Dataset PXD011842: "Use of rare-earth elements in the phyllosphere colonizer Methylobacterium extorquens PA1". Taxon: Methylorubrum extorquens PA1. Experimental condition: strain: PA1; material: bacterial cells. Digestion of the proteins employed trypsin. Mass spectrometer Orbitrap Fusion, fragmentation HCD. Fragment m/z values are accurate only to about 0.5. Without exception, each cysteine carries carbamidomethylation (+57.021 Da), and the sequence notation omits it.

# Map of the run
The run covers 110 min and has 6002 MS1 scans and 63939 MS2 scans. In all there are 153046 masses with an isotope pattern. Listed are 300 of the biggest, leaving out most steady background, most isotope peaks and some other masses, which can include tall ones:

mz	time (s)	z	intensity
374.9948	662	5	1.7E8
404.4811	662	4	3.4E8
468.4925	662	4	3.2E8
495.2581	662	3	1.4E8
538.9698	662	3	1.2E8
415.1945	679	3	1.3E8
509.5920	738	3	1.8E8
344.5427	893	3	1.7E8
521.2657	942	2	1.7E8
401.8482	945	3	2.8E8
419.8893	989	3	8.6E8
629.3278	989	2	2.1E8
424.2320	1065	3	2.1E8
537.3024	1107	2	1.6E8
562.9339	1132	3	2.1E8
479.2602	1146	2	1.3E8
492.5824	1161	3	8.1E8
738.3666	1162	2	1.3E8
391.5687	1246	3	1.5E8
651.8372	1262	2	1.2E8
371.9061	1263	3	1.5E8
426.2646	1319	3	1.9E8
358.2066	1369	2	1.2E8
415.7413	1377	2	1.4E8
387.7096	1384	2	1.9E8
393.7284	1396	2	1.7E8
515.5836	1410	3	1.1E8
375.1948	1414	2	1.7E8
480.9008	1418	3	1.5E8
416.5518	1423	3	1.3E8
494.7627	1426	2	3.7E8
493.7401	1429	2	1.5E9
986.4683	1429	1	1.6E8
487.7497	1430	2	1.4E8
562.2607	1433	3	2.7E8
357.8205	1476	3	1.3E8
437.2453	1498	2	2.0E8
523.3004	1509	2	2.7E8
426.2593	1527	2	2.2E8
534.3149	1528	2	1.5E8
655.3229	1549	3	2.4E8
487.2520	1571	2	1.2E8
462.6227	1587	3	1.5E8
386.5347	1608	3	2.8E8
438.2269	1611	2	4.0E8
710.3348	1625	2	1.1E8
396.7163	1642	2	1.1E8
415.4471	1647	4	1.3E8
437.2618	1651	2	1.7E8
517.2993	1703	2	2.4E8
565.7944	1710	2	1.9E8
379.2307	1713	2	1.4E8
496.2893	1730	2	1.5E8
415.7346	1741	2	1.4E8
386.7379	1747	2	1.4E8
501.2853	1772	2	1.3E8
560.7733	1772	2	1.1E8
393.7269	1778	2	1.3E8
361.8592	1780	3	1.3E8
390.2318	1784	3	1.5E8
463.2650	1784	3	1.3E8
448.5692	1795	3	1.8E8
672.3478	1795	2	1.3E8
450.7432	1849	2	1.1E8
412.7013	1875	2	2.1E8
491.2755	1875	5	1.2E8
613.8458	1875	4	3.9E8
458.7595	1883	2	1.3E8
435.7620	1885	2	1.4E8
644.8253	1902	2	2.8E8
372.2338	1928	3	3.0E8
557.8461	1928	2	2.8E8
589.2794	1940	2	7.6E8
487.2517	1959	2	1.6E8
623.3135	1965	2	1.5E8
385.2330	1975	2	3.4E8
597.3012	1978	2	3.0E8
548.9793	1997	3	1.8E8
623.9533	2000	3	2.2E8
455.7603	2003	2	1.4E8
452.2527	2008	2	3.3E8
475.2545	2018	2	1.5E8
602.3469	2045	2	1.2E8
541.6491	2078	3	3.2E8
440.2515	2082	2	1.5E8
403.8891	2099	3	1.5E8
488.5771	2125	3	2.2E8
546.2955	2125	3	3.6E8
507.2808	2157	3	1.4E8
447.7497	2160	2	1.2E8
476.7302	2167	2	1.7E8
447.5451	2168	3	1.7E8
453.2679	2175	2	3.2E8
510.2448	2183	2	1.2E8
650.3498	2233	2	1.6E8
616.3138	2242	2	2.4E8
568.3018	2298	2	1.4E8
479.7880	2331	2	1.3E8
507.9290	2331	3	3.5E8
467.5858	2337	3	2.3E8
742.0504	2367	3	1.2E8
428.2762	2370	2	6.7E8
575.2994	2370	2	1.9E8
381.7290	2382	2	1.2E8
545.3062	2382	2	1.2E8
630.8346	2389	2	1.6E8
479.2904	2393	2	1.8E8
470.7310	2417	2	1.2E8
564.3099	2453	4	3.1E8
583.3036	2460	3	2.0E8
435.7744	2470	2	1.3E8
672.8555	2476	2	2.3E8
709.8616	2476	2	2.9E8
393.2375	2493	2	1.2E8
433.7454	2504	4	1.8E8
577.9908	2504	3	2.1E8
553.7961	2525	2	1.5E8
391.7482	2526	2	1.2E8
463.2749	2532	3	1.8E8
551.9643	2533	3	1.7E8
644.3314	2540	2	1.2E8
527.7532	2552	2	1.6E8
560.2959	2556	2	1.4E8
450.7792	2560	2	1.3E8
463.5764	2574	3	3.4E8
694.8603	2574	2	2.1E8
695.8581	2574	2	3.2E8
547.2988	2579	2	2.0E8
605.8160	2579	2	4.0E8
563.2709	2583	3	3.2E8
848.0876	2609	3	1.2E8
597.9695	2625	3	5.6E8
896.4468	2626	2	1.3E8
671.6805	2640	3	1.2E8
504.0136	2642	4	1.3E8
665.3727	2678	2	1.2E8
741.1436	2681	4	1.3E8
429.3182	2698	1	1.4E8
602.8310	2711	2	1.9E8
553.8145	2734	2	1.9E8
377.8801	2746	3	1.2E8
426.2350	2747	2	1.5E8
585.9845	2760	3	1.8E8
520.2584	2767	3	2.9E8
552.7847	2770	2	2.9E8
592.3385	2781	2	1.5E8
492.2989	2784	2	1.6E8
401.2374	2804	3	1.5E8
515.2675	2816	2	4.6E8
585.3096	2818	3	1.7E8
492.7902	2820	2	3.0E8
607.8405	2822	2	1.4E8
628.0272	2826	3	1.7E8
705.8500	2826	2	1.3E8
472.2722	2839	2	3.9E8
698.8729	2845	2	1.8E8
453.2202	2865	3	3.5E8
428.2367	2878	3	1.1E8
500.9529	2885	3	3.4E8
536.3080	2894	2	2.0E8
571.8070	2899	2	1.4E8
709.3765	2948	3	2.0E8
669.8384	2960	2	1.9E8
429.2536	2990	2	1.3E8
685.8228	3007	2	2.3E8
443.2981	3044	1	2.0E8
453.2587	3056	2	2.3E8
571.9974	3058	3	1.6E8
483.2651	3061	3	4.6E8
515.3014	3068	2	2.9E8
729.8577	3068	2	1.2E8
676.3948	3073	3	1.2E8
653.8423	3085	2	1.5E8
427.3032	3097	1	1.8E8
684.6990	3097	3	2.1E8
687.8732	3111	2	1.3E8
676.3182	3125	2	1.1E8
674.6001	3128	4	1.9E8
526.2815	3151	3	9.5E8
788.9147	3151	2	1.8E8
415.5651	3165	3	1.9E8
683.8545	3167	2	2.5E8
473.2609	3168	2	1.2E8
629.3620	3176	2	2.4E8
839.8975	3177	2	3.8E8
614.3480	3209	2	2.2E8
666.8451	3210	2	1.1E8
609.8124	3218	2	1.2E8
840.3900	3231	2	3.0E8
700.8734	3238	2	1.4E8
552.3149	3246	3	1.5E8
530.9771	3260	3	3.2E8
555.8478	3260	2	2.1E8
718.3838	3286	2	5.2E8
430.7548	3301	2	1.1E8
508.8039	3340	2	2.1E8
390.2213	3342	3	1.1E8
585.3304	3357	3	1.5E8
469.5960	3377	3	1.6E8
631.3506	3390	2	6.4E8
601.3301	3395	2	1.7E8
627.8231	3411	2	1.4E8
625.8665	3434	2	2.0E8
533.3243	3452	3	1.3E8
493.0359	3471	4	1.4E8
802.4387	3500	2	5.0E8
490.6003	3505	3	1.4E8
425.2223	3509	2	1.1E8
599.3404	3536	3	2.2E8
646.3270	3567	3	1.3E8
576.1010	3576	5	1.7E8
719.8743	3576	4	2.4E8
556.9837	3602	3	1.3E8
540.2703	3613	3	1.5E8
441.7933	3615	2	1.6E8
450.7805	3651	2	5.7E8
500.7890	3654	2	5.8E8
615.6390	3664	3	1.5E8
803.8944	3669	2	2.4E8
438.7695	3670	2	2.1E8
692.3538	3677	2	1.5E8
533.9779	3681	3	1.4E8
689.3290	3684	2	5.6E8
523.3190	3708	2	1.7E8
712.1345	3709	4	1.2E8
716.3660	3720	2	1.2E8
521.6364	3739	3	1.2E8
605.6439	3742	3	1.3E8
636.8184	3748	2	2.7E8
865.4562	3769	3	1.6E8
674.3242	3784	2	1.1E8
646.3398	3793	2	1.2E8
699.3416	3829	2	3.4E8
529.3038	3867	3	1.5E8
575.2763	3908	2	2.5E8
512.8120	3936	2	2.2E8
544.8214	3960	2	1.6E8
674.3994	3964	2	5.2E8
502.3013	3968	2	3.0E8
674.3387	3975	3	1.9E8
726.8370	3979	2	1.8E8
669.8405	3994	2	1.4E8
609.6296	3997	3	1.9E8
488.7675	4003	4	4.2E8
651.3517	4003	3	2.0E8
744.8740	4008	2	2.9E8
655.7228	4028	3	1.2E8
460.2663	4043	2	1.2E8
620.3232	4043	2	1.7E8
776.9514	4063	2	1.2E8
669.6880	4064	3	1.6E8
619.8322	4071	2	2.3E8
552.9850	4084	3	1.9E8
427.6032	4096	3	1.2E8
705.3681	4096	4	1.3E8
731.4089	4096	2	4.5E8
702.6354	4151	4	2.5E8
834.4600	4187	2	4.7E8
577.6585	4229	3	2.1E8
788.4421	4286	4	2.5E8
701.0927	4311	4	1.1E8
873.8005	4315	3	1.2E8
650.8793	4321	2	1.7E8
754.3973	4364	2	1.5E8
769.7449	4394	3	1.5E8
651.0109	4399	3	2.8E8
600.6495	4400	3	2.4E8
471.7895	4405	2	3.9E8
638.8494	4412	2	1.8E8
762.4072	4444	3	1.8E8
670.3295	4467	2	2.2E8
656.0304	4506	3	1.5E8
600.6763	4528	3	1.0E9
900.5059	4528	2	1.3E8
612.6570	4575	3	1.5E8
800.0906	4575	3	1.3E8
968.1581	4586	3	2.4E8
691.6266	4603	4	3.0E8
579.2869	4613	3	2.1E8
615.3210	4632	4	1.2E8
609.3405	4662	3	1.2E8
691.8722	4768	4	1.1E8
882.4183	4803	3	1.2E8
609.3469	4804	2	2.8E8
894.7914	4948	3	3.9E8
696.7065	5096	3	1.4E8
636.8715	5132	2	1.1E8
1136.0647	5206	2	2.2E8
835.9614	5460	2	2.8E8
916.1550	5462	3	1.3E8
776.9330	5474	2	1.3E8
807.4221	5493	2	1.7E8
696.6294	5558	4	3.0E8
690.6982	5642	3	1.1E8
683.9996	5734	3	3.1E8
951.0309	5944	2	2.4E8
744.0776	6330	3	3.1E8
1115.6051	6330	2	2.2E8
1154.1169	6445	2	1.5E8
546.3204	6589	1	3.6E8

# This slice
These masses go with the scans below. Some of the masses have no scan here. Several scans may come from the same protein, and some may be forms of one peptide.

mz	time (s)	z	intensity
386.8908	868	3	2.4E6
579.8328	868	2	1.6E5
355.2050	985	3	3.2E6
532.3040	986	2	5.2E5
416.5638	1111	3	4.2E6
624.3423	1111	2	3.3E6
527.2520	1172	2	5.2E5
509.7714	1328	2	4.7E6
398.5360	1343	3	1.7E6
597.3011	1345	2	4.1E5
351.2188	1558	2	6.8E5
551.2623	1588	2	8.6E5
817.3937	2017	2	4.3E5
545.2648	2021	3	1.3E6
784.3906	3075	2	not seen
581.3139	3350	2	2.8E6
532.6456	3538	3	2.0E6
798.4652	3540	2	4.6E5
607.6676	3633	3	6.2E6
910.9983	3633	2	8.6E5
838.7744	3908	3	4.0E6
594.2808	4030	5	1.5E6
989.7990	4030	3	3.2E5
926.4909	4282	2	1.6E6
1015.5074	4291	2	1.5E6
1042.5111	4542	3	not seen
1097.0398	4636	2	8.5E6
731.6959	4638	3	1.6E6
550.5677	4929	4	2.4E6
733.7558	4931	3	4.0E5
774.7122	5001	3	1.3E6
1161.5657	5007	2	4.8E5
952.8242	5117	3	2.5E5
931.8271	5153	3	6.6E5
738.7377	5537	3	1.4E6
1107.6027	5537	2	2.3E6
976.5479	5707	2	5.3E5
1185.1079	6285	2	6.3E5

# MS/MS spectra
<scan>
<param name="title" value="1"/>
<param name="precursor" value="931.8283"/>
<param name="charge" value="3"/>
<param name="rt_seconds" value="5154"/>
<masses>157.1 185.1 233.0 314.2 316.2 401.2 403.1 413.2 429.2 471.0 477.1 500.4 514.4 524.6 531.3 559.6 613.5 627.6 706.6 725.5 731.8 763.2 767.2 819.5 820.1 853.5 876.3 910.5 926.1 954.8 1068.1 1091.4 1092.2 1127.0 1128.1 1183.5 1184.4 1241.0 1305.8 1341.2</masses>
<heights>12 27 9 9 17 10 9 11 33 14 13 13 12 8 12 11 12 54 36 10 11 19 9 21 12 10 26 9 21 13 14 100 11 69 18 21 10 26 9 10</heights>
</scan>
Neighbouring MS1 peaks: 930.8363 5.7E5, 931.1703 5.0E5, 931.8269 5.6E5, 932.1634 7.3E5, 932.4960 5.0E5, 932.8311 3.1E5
Candidate: IAEDLADTDVLLISAPPGRDGDTVLAR - probable
From: SDR family oxidoreductase (KEC54_13385, A0AAX3WM22, Methylorubrum extorquens)
Annotation:
157.1  y1-H2O or a2
185.1  b2
314.2  b3
401.2  a4
429.2  b4
514.4  a5
559.6  y5
613.5  b6
627.6  y12++
706.6  y14++
763.2  y15++
819.5  y16++ or b16++
876.3  y17++
1091.4  y21++
1127.0  y22++
1183.5  y23++
1241.0  y24++

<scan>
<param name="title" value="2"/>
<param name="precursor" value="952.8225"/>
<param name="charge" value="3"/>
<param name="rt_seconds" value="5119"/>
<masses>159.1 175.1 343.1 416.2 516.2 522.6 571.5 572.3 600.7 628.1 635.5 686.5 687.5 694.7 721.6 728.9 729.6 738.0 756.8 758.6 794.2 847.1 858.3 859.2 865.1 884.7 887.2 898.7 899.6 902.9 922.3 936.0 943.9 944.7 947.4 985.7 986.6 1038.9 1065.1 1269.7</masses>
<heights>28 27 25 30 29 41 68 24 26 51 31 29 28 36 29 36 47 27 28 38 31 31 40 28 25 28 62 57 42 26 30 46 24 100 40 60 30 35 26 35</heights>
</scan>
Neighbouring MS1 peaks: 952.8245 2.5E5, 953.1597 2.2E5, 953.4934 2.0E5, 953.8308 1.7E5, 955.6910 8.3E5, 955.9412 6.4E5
Candidate: IHHQWQPDVLMAEEGVSPDTLALLR via the M+1 peak - probable
From: Glutathione hydrolase proenzyme (BK022_10410, A0A1S1P603, Methylorubrum extorquens)
Annotation:
159.1  Imm-W
175.1  y1
416.2  b6++
516.2  b4
571.5  b9++ or y11++
628.1  b10++
686.5  y6
728.9  b12++
858.3  y16++ or b14++
898.7  y8
936.0  b16++
985.7  y9
986.6  y9 13C

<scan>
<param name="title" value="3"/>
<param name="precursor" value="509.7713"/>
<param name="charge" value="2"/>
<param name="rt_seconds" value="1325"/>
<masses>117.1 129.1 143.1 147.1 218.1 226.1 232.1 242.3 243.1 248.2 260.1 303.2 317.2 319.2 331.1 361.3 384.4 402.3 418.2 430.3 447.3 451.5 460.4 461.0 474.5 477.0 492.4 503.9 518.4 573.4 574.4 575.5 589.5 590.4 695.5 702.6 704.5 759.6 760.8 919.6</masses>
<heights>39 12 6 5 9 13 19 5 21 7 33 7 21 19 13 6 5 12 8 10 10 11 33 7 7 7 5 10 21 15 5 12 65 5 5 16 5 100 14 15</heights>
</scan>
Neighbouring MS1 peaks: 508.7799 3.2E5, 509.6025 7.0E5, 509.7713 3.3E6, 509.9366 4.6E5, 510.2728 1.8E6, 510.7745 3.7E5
Candidate: VCGIAAQATK - confident
From: Uncharacterized protein (BK022_27555, A0A1S1NKF1, Methylorubrum extorquens)
Annotation:
129.1  y1-H2O
147.1  y1
232.1  a2
242.3  b2-H2O
248.2  y2
260.1  b2
317.2  b3
319.2  y3
402.3  a4
430.3  b4
447.3  y4
451.5  y9-H2O++
460.4  y9++
518.4  y5
589.5  y6
590.4  y6 13C
702.6  y7
759.6  y8
760.8  y8 13C
919.6  y9

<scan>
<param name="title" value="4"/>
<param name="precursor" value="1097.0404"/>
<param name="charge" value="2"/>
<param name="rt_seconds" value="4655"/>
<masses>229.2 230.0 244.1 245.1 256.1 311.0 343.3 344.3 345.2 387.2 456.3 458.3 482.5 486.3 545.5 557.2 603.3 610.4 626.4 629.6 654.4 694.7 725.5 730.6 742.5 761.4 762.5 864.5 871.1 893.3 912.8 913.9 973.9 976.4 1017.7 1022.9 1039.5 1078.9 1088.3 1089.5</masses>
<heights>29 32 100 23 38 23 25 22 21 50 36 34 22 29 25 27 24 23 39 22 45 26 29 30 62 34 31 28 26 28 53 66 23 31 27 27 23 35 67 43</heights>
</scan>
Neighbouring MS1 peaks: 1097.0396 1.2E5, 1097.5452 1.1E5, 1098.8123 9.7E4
Candidate: ASDIVANAPETEDNYFLVPK - confident
From: Aspartyl/glutamyl-tRNA(Asn/Gln) amidotransferase subunit C (gatC, A9W747, Methylorubrum extorquens)
Annotation:
244.1  y2
256.1  b3-H2O
343.3  y3
387.2  b4
456.3  y4
458.3  a5
486.3  b5
557.2  b6
603.3  y5
654.4  b7-NH3
725.5  b8-NH3
742.5  b8
1088.3  p-H2O++

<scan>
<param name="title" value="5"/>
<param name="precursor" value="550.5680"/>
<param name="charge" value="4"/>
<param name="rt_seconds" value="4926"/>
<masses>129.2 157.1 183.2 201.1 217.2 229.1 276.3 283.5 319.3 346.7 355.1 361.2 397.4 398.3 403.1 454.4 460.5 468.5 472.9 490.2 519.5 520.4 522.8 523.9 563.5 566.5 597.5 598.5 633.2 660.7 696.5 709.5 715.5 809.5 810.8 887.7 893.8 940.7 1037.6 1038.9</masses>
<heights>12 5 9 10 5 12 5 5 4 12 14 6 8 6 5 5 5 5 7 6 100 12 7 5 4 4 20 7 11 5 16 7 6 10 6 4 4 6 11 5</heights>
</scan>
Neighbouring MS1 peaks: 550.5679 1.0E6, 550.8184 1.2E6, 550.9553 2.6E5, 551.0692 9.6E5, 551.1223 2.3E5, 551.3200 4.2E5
Candidate: LPSKPLADIAGVPMIVHVWR - confident
From: 3-deoxy-manno-octulosonate cytidylyltransferase (kdsB, A9VZK8, Methylorubrum extorquens)
Annotation:
157.1  y1-H2O
183.2  a2
361.2  y2
460.5  y3
468.5  b9++
519.5  y8++
597.5  y4 or y10++
633.2  y11++
696.5  y5
809.5  y6
887.7  y16++
940.7  y7
1037.6  y8

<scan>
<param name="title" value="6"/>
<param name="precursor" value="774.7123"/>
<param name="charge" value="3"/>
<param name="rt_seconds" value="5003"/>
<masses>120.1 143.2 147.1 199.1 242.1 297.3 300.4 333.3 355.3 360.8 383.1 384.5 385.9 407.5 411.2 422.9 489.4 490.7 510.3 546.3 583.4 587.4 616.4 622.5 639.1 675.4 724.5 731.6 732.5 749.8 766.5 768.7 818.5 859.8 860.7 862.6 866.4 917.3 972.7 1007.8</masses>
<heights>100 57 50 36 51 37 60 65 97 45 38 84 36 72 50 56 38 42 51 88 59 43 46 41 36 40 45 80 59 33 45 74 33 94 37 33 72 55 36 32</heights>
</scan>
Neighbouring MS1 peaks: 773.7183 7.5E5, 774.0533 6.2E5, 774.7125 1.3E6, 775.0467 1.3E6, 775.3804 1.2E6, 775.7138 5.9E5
Candidate: MTPQEACSLFGQLQANGATGIK - probable
From: Uncharacterized protein (BK022_27555, A0A1S1NKF1, Methylorubrum extorquens)
Annotation:
120.1  Imm-F
147.1  y1
489.4  y5
546.3  y6
587.4  b5
731.6  y8
818.5  b7
859.8  y9
860.7  y9 13C
972.7  y10

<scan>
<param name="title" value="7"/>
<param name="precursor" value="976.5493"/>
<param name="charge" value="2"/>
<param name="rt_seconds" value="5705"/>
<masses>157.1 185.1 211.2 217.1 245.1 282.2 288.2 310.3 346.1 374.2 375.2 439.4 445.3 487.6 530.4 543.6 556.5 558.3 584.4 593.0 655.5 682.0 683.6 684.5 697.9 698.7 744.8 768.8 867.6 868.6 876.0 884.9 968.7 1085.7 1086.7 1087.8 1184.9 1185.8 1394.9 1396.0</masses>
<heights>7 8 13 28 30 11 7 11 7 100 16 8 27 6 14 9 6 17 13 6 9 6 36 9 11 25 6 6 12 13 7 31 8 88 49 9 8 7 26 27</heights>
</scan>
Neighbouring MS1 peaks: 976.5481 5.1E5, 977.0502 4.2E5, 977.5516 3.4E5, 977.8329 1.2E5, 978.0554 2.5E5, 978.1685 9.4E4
Candidate: ALPFEPLVPNETTIAAIR - probable
From: Addiction module antitoxin, RelB/dinJ family (Plasmid stabilization system) (dinJ, A0A2N9ALK5, Methylorubrum extorquens)
Annotation:
185.1  b2
282.2  b3
288.2  y2
530.4  a5
543.6  y10++ or y5
558.3  b5
593.0  y11++
655.5  b6
697.9  y13++
867.6  b8
884.9  y16++
1085.7  y10
1086.7  y10 13C
1184.9  y11
1185.8  y11 13C
1394.9  y13
1396.0  y13 13C

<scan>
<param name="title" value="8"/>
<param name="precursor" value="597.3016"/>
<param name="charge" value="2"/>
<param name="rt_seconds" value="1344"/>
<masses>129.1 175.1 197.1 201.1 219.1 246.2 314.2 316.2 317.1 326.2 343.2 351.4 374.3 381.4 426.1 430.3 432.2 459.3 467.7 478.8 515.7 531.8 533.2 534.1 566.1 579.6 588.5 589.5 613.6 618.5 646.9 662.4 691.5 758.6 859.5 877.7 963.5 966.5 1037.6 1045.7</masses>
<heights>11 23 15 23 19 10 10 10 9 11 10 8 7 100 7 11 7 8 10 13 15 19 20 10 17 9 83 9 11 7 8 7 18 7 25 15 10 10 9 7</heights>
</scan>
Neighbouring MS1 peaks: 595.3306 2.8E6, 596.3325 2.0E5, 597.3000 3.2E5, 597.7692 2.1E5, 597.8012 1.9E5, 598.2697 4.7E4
Candidate: MSVDETTVRR - probable
From: Aspartyl/glutamyl-tRNA(Asn/Gln) amidotransferase subunit C (gatC, A9W747, Methylorubrum extorquens)
Annotation:
175.1  y1
201.1  b2-H2O
219.1  b2
314.2  y2-NH3
381.4  y6++
430.3  y3
531.8  y9++
588.5  p-H2O++
859.5  y7-NH3
1045.7  y9-NH3

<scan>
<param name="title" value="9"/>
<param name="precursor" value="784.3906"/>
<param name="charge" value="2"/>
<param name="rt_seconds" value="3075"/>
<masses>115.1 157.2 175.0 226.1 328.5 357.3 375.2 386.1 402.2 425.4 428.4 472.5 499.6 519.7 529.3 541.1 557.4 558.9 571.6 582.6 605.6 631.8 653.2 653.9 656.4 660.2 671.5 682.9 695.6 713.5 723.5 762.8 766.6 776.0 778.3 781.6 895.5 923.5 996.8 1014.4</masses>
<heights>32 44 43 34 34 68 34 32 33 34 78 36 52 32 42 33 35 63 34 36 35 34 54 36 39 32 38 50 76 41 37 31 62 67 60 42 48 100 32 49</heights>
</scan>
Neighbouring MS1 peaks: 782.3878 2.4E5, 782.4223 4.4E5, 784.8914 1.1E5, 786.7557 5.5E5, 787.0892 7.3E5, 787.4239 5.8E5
Candidate: AAVAGQM(+15.99)AAAGTMVFR - possible
From: Efflux RND transporter periplasmic adaptor subunit (KEC54_15855, A0AAX3WBK0, Methylorubrum extorquens), if the peptide is right
Annotation:
115.1  a2
175.0  y1
653.2  y5
713.5  y14++
781.6  y7
923.5  y9

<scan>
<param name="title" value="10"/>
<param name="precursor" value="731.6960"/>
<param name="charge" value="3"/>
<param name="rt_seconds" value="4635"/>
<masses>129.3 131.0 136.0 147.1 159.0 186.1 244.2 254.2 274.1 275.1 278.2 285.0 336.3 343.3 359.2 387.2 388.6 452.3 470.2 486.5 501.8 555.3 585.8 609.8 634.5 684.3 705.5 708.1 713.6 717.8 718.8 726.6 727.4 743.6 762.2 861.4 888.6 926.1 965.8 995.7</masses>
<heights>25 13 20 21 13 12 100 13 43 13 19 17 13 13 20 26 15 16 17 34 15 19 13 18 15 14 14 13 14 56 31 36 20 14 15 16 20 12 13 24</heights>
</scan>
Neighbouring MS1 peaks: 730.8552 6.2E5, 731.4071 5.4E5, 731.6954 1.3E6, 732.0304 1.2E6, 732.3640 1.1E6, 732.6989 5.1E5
Same neutral mass as scan 4, in a different charge state and at about the same time. Recurring here: that scan's b4, y2 and y3.
Candidate: ASDIVANAPETEDNYFLVPK - confident
From: Aspartyl/glutamyl-tRNA(Asn/Gln) amidotransferase subunit C (gatC, A9W747, Methylorubrum extorquens)
Annotation:
136.0  Imm-Y
147.1  y1
159.0  b2
244.2  y2
274.1  b3
336.3  b7++
343.3  y3
359.2  a4
387.2  b4
705.5  b14-H2O++
726.6  y12++
762.2  y13++
926.1  b17++
995.7  y8

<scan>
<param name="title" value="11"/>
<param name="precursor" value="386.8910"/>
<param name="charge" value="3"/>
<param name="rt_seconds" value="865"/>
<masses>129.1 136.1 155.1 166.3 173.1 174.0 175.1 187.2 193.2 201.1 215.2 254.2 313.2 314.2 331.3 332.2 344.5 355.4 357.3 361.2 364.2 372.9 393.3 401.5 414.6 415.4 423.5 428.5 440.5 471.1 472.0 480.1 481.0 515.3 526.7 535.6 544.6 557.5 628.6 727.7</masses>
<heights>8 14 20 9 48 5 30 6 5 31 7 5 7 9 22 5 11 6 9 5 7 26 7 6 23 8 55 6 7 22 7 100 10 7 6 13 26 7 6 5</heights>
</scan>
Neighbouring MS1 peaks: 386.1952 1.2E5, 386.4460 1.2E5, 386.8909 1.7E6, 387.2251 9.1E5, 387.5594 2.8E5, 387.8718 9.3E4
Candidate: AELTGLKDRR - confident
From: Efflux RND transporter periplasmic adaptor subunit (KEC54_15855, A0AAX3WBK0, Methylorubrum extorquens)
Annotation:
166.3  y2++
173.1  a2
175.1  y1
201.1  b2
313.2  y2-H2O
314.2  b3 or y2-NH3
331.3  y2
344.5  y5++
357.3  b7++
372.9  y6++
414.6  b8++ or y7-H2O++
423.5  y7++
471.1  y8-H2O++ or y8-NH3++
480.1  y8++
535.6  y9-H2O++
544.6  y9++

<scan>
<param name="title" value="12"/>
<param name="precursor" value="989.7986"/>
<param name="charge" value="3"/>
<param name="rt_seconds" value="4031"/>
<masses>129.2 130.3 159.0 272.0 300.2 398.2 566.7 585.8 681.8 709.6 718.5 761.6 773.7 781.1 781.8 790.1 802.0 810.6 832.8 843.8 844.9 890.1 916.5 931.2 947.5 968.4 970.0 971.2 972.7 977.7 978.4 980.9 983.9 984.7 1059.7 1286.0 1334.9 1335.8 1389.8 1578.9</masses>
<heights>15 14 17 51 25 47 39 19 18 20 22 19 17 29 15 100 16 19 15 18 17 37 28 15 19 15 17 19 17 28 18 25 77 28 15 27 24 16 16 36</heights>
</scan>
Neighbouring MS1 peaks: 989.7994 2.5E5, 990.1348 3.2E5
Candidate: WITANKEWCSIPDSFSEGFKADHNK - probable
From: Uncharacterized protein (BK022_27555, A0A1S1NKF1, Methylorubrum extorquens)
Annotation:
129.2  y1-H2O
159.0  Imm-W
272.0  a2
300.2  b2
398.2  y3
566.7  y10++
781.1  y14-H2O++
790.1  y14++
890.1  y16++
916.5  y8
970.0  y17++
983.9  p-H2O+++
1286.0  b22++
1334.9  y23++
1389.8  b11
1578.9  y14

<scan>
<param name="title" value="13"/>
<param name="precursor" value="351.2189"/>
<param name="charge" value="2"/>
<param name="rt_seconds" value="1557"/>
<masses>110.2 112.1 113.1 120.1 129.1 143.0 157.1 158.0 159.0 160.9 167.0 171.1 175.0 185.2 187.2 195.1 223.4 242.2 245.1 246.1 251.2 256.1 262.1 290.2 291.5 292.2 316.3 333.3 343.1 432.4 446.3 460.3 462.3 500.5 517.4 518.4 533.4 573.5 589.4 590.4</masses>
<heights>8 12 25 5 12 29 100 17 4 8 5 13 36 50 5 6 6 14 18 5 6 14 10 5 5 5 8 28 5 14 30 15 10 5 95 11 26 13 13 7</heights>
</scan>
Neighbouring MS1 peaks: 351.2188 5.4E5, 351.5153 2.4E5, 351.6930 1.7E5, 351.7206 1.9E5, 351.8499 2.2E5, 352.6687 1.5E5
Candidate: ALALASR - likely
From: Efflux RND transporter periplasmic adaptor subunit (KEC54_15855, A0AAX3WBK0, Methylorubrum extorquens), if the peptide is right
Annotation:
157.1  a2 or y1-H2O
175.0  y1
185.2  b2
245.1  y2-NH3
256.1  b3
262.1  y2
333.3  y3
446.3  y4
517.4  y5
518.4  y5 13C

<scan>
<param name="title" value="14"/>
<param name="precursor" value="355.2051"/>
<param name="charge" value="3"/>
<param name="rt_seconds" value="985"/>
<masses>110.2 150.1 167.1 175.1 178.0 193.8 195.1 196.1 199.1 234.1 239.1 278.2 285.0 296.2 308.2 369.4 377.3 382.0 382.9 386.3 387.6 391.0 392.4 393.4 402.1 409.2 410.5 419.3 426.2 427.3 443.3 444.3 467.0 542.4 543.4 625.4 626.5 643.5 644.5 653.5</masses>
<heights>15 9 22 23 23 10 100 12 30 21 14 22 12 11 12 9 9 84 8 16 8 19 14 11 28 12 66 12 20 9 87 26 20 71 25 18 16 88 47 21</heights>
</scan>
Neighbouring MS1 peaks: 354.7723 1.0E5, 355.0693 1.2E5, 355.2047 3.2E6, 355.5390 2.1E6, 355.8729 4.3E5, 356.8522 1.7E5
Candidate: IIGHTVGPNR - confident
From: 3-deoxy-manno-octulosonate cytidylyltransferase (kdsB, A9VZK8, Methylorubrum extorquens)
Annotation:
110.2  Imm-H
175.1  y1
193.8  y3++
382.0  y7-H2O++
386.3  y3
391.0  y7++
410.5  y8-H2O++
419.3  y8++
443.3  y4
444.3  y4 13C
542.4  y5
543.4  y5 13C
643.5  y6
644.5  y6 13C

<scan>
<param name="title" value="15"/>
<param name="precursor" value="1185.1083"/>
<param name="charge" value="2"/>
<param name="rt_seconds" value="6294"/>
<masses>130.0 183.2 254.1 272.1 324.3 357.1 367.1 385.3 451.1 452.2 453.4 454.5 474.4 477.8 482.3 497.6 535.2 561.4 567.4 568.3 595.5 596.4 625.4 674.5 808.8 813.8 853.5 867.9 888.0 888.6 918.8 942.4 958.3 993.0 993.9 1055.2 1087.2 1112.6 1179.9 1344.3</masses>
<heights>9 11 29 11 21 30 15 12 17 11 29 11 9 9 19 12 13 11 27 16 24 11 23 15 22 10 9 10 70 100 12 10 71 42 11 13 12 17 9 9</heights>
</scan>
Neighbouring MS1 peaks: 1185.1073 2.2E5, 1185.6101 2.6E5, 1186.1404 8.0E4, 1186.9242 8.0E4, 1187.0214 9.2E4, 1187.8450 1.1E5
Candidate: LTGLPLPPEVDFETADLSPMAR - probable
From: SDR family oxidoreductase (KEC54_13385, A0AAX3WM22, Methylorubrum extorquens)
Annotation:
272.1  b3
385.3  b4
474.4  y4
482.3  b5
561.4  y5
567.4  a6
595.5  b6
596.4  b6 13C
674.5  y6 or b7-H2O
888.0  y16++
918.8  b9
993.0  y18++

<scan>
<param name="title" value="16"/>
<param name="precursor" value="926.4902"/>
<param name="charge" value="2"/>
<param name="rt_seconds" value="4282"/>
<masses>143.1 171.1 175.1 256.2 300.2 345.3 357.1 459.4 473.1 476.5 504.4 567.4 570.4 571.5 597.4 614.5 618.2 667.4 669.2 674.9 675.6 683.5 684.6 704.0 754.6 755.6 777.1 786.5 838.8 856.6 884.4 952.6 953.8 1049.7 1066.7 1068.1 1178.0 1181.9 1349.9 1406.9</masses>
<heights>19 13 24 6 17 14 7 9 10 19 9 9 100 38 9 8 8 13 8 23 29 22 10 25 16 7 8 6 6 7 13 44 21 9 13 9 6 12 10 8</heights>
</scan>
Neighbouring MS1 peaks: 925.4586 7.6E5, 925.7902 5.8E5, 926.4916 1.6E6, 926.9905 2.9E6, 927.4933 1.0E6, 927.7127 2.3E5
Candidate: GIEFGPANNPTALPQGIR - confident
From: Uncharacterized protein (BK022_06610, A0A1S1P6P4, Methylorubrum extorquens)
Annotation:
143.1  a2
171.1  b2
175.1  y1
300.2  b3
345.3  y3
504.4  b5
570.4  y5
571.5  y5 13C
674.9  y13++
683.5  y6
684.6  y6 13C
754.6  y7
755.6  y7 13C
777.1  y15++
786.5  b8
952.6  y9
953.8  y9 13C
1049.7  y10-NH3
1066.7  y10

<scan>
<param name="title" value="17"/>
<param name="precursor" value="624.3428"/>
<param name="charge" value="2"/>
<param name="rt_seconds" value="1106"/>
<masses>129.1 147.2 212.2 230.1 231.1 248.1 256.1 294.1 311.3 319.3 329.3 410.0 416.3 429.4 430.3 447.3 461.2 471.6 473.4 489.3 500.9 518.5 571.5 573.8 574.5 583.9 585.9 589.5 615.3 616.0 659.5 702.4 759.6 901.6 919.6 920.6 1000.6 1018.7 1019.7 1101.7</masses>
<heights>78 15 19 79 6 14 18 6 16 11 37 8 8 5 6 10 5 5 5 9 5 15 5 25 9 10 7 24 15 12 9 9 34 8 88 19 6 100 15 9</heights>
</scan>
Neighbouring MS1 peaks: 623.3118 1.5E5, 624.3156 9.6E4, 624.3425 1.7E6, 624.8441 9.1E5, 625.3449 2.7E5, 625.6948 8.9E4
Against scan 3, this peptide measures about 229.14 Da heavier. Shared peaks include that scan's y1, y3, y4, y5, y6, y8 and y9. Moved by the same mass: scan 3's b2 to 489.3 (b4 here), b4 to 659.5 (b6 here).
Candidate: TKVCGIAAQATK - confident
From: Uncharacterized protein (BK022_27555, A0A1S1NKF1, Methylorubrum extorquens)
Annotation:
129.1  y1-H2O
147.2  y1
212.2  b2-H2O
230.1  b2
311.3  b3-H2O
319.3  y3
329.3  b3
429.4  y4-H2O
430.3  y4-NH3
447.3  y4
489.3  b4
518.5  y5
571.5  y6-H2O
573.8  y11++
589.5  y6
615.3  p-H2O++
659.5  b6
759.6  y8
901.6  y9-H2O or a9
919.6  y9
920.6  y9 13C
1018.7  y10
1019.7  y10 13C
1101.7  b11

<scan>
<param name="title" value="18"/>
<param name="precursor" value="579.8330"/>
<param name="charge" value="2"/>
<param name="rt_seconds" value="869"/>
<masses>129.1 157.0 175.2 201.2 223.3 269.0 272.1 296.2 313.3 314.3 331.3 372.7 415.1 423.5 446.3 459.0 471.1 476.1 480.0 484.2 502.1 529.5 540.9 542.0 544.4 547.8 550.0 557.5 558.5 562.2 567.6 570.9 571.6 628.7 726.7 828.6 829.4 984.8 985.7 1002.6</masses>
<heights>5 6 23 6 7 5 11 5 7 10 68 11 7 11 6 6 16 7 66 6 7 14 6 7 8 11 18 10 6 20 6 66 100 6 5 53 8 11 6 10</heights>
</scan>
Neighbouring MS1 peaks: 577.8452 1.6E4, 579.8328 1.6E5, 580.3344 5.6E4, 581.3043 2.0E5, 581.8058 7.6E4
The same neutral mass as scan 11, at another charge and at about the same time. Shared peaks include scan 11's b2, y1, y2, y6++, y7++, y8++ and y9++.
Candidate: AELTGLKDRR - confident
From: Efflux RND transporter periplasmic adaptor subunit (KEC54_15855, A0AAX3WBK0, Methylorubrum extorquens)
Annotation:
175.2  y1
201.2  b2
296.2  b3-H2O
313.3  y2-H2O
314.3  b3
331.3  y2
372.7  y6++
423.5  y7++
446.3  y3
471.1  y8-H2O++
480.0  y8++
544.4  y9++
557.5  y4-NH3 or a6
570.9  p-H2O++
726.7  y6-H2O
828.6  b8
829.4  b8 13C
984.8  b9
985.7  b9 13C

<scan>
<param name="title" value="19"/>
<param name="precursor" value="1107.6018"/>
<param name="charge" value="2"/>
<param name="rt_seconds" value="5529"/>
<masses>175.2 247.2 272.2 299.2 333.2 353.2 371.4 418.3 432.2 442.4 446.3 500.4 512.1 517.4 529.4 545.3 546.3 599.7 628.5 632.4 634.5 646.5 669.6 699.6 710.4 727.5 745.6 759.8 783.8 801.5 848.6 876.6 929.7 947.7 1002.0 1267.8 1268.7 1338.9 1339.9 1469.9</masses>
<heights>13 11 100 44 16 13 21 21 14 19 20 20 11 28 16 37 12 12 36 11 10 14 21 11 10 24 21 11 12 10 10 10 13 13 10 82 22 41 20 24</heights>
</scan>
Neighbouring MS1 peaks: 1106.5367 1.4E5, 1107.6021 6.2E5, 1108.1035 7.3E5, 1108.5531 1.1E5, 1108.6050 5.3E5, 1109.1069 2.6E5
Candidate: LGQFVTVMAPTGETIGGLAVPR - confident
From: Efflux RND transporter periplasmic adaptor subunit (KEC54_15855, A0AAX3WBK0, Methylorubrum extorquens)
Annotation:
175.2  y1
272.2  y2
299.2  b3
371.4  y3
418.3  a4
442.4  y4
446.3  b4
517.4  a5
545.3  b5
546.3  b5 13C
628.5  b6-H2O
634.5  y13++
646.5  b6
669.6  y7
727.5  b7-H2O
745.6  b7
848.6  a8
876.6  b8
929.7  b9-H2O
947.7  b9
1267.8  y13
1268.7  y13 13C
1338.9  y14
1339.9  y14 13C
1469.9  y15

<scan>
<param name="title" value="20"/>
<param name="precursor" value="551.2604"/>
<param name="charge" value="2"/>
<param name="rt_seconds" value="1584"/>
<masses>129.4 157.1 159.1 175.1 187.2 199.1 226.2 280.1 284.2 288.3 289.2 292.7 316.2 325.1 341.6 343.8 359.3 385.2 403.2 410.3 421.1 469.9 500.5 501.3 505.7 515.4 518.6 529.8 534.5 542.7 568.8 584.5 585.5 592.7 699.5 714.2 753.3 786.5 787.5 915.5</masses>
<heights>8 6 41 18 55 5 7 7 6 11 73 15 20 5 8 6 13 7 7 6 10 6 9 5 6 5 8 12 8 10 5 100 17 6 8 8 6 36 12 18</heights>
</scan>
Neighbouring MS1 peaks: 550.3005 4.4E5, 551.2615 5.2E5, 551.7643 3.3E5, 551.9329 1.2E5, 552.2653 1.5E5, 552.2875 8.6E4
Candidate: DAESDPQALR - confident
From: Uncharacterized protein (BK022_06610, A0A1S1P6P4, Methylorubrum extorquens)
Annotation:
159.1  a2
175.1  y1
187.2  b2
288.3  y2
292.7  y5++
316.2  b3
359.3  y3
385.2  b4-H2O
403.2  b4
584.5  y5
585.5  y5 13C
699.5  y6
786.5  y7
787.5  y7 13C
915.5  y8

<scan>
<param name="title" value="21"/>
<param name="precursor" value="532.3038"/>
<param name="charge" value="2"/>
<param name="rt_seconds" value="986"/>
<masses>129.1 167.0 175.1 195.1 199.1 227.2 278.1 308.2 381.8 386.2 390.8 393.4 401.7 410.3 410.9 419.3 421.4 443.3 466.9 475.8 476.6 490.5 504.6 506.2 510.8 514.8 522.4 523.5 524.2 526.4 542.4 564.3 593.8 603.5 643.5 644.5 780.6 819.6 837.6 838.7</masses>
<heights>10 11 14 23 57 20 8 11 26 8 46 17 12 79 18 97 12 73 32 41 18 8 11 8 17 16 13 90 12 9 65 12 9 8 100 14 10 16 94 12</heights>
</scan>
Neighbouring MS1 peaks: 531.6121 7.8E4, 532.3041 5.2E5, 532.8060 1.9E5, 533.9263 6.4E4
The same neutral mass as scan 14, at another charge and at about the same time. The peaks in common include that scan's y1, y3, y4, y5, y6, y7++ and y8++.
Candidate: IIGHTVGPNR - confident
From: 3-deoxy-manno-octulosonate cytidylyltransferase (kdsB, A9VZK8, Methylorubrum extorquens)
Annotation:
175.1  y1
227.2  b2
381.8  y7-H2O++
386.2  y3
390.8  y7++
393.4  a4
419.3  y8++
421.4  b4
443.3  y4
475.8  y9++
522.4  b5
523.5  p-H2O++
542.4  y5
603.5  b6-H2O
643.5  y6
644.5  y6 13C
780.6  y7
837.6  y8
838.7  y8 13C

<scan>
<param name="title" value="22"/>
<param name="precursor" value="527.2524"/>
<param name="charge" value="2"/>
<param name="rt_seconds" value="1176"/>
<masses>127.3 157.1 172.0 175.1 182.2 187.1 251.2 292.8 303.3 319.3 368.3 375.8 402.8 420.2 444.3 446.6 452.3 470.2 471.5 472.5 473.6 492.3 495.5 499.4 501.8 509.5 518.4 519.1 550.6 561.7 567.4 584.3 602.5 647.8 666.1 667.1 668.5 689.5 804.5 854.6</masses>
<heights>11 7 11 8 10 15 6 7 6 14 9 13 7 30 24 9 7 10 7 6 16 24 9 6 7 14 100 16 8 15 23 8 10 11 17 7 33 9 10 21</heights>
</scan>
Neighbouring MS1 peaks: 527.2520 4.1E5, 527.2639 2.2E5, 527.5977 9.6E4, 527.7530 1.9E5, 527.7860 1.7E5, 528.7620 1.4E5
Candidate: QAGETFTSGR - confident
From: Uncharacterized protein (BK022_06610, A0A1S1P6P4, Methylorubrum extorquens)
Annotation:
157.1  y1-H2O
175.1  y1
182.2  b2-H2O
319.3  y3
368.3  b4-H2O
420.2  y4
518.4  p-H2O++
567.4  y5
668.5  y6
804.5  b8-H2O
854.6  y8

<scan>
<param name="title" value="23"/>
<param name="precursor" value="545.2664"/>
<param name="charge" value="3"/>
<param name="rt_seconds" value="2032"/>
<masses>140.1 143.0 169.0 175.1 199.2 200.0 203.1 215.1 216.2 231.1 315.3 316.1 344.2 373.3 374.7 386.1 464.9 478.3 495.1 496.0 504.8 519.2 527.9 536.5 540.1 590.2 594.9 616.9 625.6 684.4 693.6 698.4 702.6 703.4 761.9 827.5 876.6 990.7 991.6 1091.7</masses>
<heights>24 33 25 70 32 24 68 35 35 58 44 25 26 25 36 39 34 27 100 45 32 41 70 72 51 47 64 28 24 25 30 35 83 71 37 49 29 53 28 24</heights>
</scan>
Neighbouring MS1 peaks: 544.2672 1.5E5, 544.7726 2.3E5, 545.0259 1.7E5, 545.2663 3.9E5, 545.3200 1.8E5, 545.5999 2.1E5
Candidate: TESGAVVYEHVSAER - confident
From: Efflux RND transporter periplasmic adaptor subunit (KEC54_15855, A0AAX3WBK0, Methylorubrum extorquens)
Annotation:
175.1  y1
203.1  a2
231.1  b2
594.9  y10++
698.4  y6
702.6  y13++
827.5  y7
990.7  y8
991.6  y8 13C

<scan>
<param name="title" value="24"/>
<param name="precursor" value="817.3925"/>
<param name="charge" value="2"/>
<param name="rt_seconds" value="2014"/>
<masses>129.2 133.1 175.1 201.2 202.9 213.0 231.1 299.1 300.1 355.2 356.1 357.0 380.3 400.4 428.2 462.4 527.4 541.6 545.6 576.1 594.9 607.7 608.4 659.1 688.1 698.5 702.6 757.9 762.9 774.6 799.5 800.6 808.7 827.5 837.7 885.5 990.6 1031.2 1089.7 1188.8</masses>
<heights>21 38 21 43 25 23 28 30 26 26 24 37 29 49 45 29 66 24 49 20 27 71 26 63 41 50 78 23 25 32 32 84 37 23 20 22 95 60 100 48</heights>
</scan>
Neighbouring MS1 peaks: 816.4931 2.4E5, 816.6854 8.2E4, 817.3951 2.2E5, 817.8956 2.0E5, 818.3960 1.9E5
Same neutral mass as scan 23, at another charge and at about the same time. Shared peaks include scan 23's b2, y1, y6, y7, y8, y10++ and y13++.
Candidate: TESGAVVYEHVSAER - confident
From: Efflux RND transporter periplasmic adaptor subunit (KEC54_15855, A0AAX3WBK0, Methylorubrum extorquens)
Annotation:
175.1  y1
231.1  b2
428.2  b5-H2O
462.4  y4
527.4  b6-H2O
545.6  y9++ or b6
594.9  y10++
659.1  y12++
698.5  y6
702.6  y13++
808.7  p-H2O++
827.5  y7
990.6  y8
1089.7  y9
1188.8  y10

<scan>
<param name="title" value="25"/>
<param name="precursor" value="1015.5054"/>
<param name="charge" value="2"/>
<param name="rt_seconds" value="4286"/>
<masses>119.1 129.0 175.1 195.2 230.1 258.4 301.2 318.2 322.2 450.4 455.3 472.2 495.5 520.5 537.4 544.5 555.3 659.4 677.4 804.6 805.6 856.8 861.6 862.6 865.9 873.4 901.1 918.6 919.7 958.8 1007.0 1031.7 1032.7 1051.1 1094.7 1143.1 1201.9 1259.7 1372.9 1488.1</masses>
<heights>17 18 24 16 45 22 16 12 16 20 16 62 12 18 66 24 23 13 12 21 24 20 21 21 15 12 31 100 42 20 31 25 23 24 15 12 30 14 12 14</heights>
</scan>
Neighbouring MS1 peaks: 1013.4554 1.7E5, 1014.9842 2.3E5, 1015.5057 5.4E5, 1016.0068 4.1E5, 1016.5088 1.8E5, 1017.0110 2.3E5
Candidate: TQAQN(+0.98)GGGGGGLLGGPGLSGAFR - probable
From: Uncharacterized protein (BK022_27555, A0A1S1NKF1, Methylorubrum extorquens)
Annotation:
175.1  y1
230.1  b2
301.2  b3
322.2  y2
450.4  y4
520.5  y5-NH3
537.4  y5
544.5  b5
804.6  y8
861.6  y9
901.1  y21++
918.6  y10
919.7  y10 13C
1031.7  y11
1094.7  b13-H2O
1201.9  y13
1372.9  y16

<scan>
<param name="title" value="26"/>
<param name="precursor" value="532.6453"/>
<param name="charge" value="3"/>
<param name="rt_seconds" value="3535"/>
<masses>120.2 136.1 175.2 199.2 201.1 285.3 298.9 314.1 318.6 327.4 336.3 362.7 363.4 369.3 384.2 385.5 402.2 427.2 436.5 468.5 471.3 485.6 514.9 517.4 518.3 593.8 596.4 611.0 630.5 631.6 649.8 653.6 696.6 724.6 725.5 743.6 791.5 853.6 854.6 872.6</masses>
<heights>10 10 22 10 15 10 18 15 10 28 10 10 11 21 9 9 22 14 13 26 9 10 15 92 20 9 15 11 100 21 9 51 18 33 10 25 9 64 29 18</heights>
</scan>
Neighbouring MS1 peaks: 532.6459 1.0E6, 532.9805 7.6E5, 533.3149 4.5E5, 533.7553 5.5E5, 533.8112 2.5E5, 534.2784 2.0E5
Candidate: RIVVQGAELLDQVR - confident
From: Efflux RND transporter periplasmic adaptor subunit (KEC54_15855, A0AAX3WBK0, Methylorubrum extorquens)
Annotation:
175.2  y1
298.9  b5++
327.4  b6++
362.7  b7++
369.3  b3
402.2  y3
468.5  b4
517.4  y4
518.3  y4 13C
596.4  b5
630.5  y5
631.6  y5 13C
653.6  b6
724.6  b7
725.5  b7 13C
743.6  y6
853.6  b8
854.6  b8 13C
872.6  y7

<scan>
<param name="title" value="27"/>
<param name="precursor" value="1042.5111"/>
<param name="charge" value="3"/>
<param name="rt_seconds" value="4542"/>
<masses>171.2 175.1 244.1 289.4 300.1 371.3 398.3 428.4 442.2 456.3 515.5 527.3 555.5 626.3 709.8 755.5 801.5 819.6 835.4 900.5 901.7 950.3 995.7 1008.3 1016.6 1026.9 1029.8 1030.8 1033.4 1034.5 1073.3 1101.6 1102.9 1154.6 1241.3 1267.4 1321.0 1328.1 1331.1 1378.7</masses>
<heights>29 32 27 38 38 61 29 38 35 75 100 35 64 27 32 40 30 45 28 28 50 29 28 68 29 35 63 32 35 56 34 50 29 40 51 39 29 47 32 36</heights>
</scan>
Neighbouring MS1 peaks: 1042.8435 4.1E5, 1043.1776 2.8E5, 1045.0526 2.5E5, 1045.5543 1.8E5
Candidate: AAVEDCTAYLQEREQFGQPIGQFQALR - probable
From: Acyl-CoA dehydrogenase domain protein (Mchl_4633, B7KQ14, Methylorubrum extorquens)
Annotation:
175.1  y1
371.3  b4
515.5  y9++
819.6  y7
1016.6  y17++
1029.8  y9
1030.8  y9 13C
1073.3  y18++
1321.0  y22++
1378.7  y23++

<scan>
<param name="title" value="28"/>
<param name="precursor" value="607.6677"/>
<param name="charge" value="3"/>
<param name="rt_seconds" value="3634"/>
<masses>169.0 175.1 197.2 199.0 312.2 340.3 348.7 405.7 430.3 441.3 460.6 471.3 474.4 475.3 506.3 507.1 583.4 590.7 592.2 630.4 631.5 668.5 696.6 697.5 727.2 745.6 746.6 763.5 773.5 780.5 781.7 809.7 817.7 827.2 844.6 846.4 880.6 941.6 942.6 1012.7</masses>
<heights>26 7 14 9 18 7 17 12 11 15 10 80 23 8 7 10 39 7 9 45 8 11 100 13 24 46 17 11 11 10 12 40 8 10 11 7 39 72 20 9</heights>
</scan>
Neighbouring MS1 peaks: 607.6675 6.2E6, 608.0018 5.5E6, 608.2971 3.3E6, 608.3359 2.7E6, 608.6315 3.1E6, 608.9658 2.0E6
Candidate: RAPEELIAPVDGVVAER - confident
From: Efflux RND transporter periplasmic adaptor subunit (KEC54_15855, A0AAX3WBK0, Methylorubrum extorquens)
Annotation:
175.1  y1
348.7  b6++
405.7  b7++
471.3  y9++
474.4  y4
475.3  y4 13C
507.1  y10++
583.4  b5
630.4  y6
631.5  y6 13C
696.6  b6
697.5  b6 13C
745.6  y7
746.6  y7 13C
809.7  b7
844.6  y8
880.6  b8
941.6  y9
942.6  y9 13C
1012.7  y10

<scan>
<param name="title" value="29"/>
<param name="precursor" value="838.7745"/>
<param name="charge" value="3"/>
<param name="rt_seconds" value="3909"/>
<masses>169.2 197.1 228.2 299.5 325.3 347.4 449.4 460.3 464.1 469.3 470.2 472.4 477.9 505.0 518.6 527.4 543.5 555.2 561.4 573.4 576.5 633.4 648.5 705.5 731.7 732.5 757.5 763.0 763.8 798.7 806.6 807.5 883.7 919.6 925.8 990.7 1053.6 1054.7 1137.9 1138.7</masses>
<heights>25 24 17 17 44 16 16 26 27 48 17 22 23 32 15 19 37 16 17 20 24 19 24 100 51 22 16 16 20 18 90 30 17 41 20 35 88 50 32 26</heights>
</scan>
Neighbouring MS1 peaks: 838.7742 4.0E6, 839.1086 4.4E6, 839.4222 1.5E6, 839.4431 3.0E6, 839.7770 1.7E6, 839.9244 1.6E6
Candidate: GAGLADRNQAVPVQFAITGSTEGVR - confident
From: Efflux RND transporter periplasmic adaptor subunit (KEC54_15855, A0AAX3WBK0, Methylorubrum extorquens)
Annotation:
460.3  y4
477.9  b10++
527.4  b11++
561.4  y5
633.4  y12++
648.5  y6
705.5  y7
731.7  y14++
763.0  b15++
798.7  b16++
806.6  y8
807.5  y8 13C
883.7  b9
919.6  y9
990.7  y10
1053.6  b11
1054.7  b11 13C
1137.9  y11
1138.7  y11 13C

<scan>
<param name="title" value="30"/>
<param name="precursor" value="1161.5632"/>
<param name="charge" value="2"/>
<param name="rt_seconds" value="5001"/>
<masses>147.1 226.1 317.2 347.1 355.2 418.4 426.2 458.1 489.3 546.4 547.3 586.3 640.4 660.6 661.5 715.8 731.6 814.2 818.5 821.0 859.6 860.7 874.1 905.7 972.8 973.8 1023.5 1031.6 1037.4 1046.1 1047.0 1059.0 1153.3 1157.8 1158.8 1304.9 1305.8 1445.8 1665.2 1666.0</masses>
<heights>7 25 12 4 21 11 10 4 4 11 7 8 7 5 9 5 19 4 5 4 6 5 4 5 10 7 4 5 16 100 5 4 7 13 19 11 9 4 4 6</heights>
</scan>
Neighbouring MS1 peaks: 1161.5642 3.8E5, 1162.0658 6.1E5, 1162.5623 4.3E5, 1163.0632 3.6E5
Same neutral mass as scan 6, at another charge and at about the same time. The peaks in common include that scan's b7, y1, y5, y6, y8, y9 and y10.
Candidate: MTPQEACSLFGQLQANGATGIK - confident
From: Uncharacterized protein (BK022_27555, A0A1S1NKF1, Methylorubrum extorquens)
Annotation:
147.1  y1
317.2  y3
418.4  y4
458.1  b4
489.3  y5
546.4  y6
640.4  b6-H2O
660.6  y7
731.6  y8
818.5  b7
859.6  y9
905.7  b8
972.8  y10
973.8  y10 13C
1157.8  y12
1304.9  y13
1305.8  y13 13C
1445.8  b13-H2O

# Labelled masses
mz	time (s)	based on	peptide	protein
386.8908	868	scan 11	AELTGLKDRR	Efflux RND transporter periplasmic adaptor subunit (A0AAX3WBK0)
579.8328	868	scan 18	AELTGLKDRR	Efflux RND transporter periplasmic adaptor subunit (A0AAX3WBK0)
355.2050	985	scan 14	IIGHTVGPNR	kdsB
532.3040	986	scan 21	IIGHTVGPNR	kdsB
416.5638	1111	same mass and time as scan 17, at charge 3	TKVCGIAAQATK	Uncharacterized protein (A0A1S1NKF1)
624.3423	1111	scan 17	TKVCGIAAQATK	Uncharacterized protein (A0A1S1NKF1)
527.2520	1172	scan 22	QAGETFTSGR	Uncharacterized protein (A0A1S1P6P4)
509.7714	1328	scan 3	VCGIAAQATK	Uncharacterized protein (A0A1S1NKF1)
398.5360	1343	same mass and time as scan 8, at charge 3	MSVDETTVRR	gatC
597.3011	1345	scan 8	MSVDETTVRR	gatC
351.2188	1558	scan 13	ALALASR (uncertain)	Efflux RND transporter periplasmic adaptor subunit (A0AAX3WBK0), if the peptide is right
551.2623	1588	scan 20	DAESDPQALR	Uncharacterized protein (A0A1S1P6P4)
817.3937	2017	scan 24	TESGAVVYEHVSAER	Efflux RND transporter periplasmic adaptor subunit (A0AAX3WBK0)
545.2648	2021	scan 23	TESGAVVYEHVSAER	Efflux RND transporter periplasmic adaptor subunit (A0AAX3WBK0)
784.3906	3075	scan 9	AAVAGQM(+15.99)AAAGTMVFR (uncertain)	Efflux RND transporter periplasmic adaptor subunit (A0AAX3WBK0), if the peptide is right
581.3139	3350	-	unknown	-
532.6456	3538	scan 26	RIVVQGAELLDQVR	Efflux RND transporter periplasmic adaptor subunit (A0AAX3WBK0)
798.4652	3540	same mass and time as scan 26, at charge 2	RIVVQGAELLDQVR	Efflux RND transporter periplasmic adaptor subunit (A0AAX3WBK0)
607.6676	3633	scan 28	RAPEELIAPVDGVVAER	Efflux RND transporter periplasmic adaptor subunit (A0AAX3WBK0)
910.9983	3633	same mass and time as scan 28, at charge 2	RAPEELIAPVDGVVAER	Efflux RND transporter periplasmic adaptor subunit (A0AAX3WBK0)
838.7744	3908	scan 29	GAGLADRNQAVPVQFAITGSTEGVR	Efflux RND transporter periplasmic adaptor subunit (A0AAX3WBK0)
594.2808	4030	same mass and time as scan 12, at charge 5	WITANKEWCSIPDSFSEGFKADHNK	Uncharacterized protein (A0A1S1NKF1)
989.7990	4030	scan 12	WITANKEWCSIPDSFSEGFKADHNK	Uncharacterized protein (A0A1S1NKF1)
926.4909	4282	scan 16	GIEFGPANNPTALPQGIR	Uncharacterized protein (A0A1S1P6P4)
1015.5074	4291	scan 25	TQAQN(+0.98)GGGGGGLLGGPGLSGAFR	Uncharacterized protein (A0A1S1NKF1)
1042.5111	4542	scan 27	AAVEDCTAYLQEREQFGQPIGQFQALR	Acyl-CoA dehydrogenase domain protein (B7KQ14)
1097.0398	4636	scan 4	ASDIVANAPETEDNYFLVPK	gatC
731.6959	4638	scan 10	ASDIVANAPETEDNYFLVPK	gatC
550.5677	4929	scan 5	LPSKPLADIAGVPMIVHVWR	kdsB
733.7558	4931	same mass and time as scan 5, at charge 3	LPSKPLADIAGVPMIVHVWR	kdsB
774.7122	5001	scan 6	MTPQEACSLFGQLQANGATGIK	Uncharacterized protein (A0A1S1NKF1)
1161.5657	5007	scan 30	MTPQEACSLFGQLQANGATGIK	Uncharacterized protein (A0A1S1NKF1)
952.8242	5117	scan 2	IHHQWQPDVLMAEEGVSPDTLALLR via the M+1 peak	Glutathione hydrolase proenzyme (A0A1S1P603)
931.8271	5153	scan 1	IAEDLADTDVLLISAPPGRDGDTVLAR	SDR family oxidoreductase (A0AAX3WM22)
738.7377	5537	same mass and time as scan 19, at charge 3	LGQFVTVMAPTGETIGGLAVPR	Efflux RND transporter periplasmic adaptor subunit (A0AAX3WBK0)
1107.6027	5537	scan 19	LGQFVTVMAPTGETIGGLAVPR	Efflux RND transporter periplasmic adaptor subunit (A0AAX3WBK0)
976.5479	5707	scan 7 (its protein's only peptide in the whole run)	ALPFEPLVPNETTIAAIR	dinJ (rests on one peptide)
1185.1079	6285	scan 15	LTGLPLPPEVDFETADLSPMAR	SDR family oxidoreductase (A0AAX3WM22)

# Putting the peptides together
- Scans 1 and 15: 2 peptides of SDR family oxidoreductase (KEC54_13385, A0AAX3WM22, Methylorubrum extorquens). These scans cover residues 59-85 and 228-249 of its 289 residues.
- Scans 3, 6, 12, 17, 25 and 30: 5 peptides of Uncharacterized protein (BK022_27555, A0A1S1NKF1, Methylorubrum extorquens). These scans cover residues 102-148, 154-165 and 172-194 of its 200 residues.
- Scans 4, 8 and 10: 2 peptides of Aspartyl/glutamyl-tRNA(Asn/Gln) amidotransferase subunit C (gatC, A9W747, Methylorubrum extorquens). These scans cover residues 1-10 and 73-92 of its 95 residues.
- Scans 5, 14 and 21: 2 peptides of 3-deoxy-manno-octulosonate cytidylyltransferase (kdsB, A9VZK8, Methylorubrum extorquens). These scans cover residues 17-36 and 146-155 of its 247 residues.
- Scans 11, 18, 19, 23, 24, 26, 28 and 29: 6 peptides of Efflux RND transporter periplasmic adaptor subunit (KEC54_15855, A0AAX3WBK0, Methylorubrum extorquens). These scans cover residues 382-391, 399-415, 470-516, 522-536 and 563-576 of its 576 residues. Scans 9 and 13 may belong here too.
- Scans 16, 20 and 22: 3 peptides of Uncharacterized protein (BK022_06610, A0A1S1P6P4, Methylorubrum extorquens). These scans cover residues 35-52, 201-210 and 261-270 of its 297 residues.